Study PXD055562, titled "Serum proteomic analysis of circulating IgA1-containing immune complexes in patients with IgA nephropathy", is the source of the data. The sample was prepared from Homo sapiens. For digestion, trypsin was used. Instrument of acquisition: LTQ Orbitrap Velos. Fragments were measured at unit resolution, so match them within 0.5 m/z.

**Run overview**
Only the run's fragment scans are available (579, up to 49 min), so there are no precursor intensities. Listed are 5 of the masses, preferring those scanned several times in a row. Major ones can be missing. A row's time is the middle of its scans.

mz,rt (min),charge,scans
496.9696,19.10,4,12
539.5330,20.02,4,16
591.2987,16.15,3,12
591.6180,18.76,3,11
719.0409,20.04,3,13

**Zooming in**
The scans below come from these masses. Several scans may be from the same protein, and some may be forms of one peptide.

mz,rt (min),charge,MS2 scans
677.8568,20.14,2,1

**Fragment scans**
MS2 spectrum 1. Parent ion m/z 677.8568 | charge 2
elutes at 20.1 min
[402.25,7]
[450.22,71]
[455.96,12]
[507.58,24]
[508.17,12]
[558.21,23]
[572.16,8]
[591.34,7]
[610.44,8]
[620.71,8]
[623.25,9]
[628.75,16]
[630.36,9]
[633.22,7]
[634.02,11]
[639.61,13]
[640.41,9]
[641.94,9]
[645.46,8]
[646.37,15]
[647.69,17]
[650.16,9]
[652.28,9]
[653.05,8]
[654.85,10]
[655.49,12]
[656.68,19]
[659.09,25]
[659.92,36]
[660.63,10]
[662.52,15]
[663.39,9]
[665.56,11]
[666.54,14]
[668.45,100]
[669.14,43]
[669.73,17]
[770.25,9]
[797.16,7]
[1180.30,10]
Match: PNEDIVERNIR, very high, 99%
From: Immunoglobulin J chain (JCHAIN, P01591)
Annotation: 402.25: y3 +NIR; 558.21: y4 +R; 450.22: y7 2+ +IVE; 507.58: y8 2+ +D; 572.16: y9 2+ +E; 455.96: b4; 797.16: b7 +IVE; 1180.30: b10 +RNI; 650.16: b6-H2O; 668.45: parent-H2O 2+

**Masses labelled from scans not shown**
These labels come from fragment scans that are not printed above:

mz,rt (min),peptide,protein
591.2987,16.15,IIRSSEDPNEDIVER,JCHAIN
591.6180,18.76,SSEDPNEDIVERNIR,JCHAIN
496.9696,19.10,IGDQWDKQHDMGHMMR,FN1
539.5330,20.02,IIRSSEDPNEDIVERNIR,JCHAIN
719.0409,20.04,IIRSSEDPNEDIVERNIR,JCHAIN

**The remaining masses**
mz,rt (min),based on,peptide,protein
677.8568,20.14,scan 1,PNEDIVERNIR,JCHAIN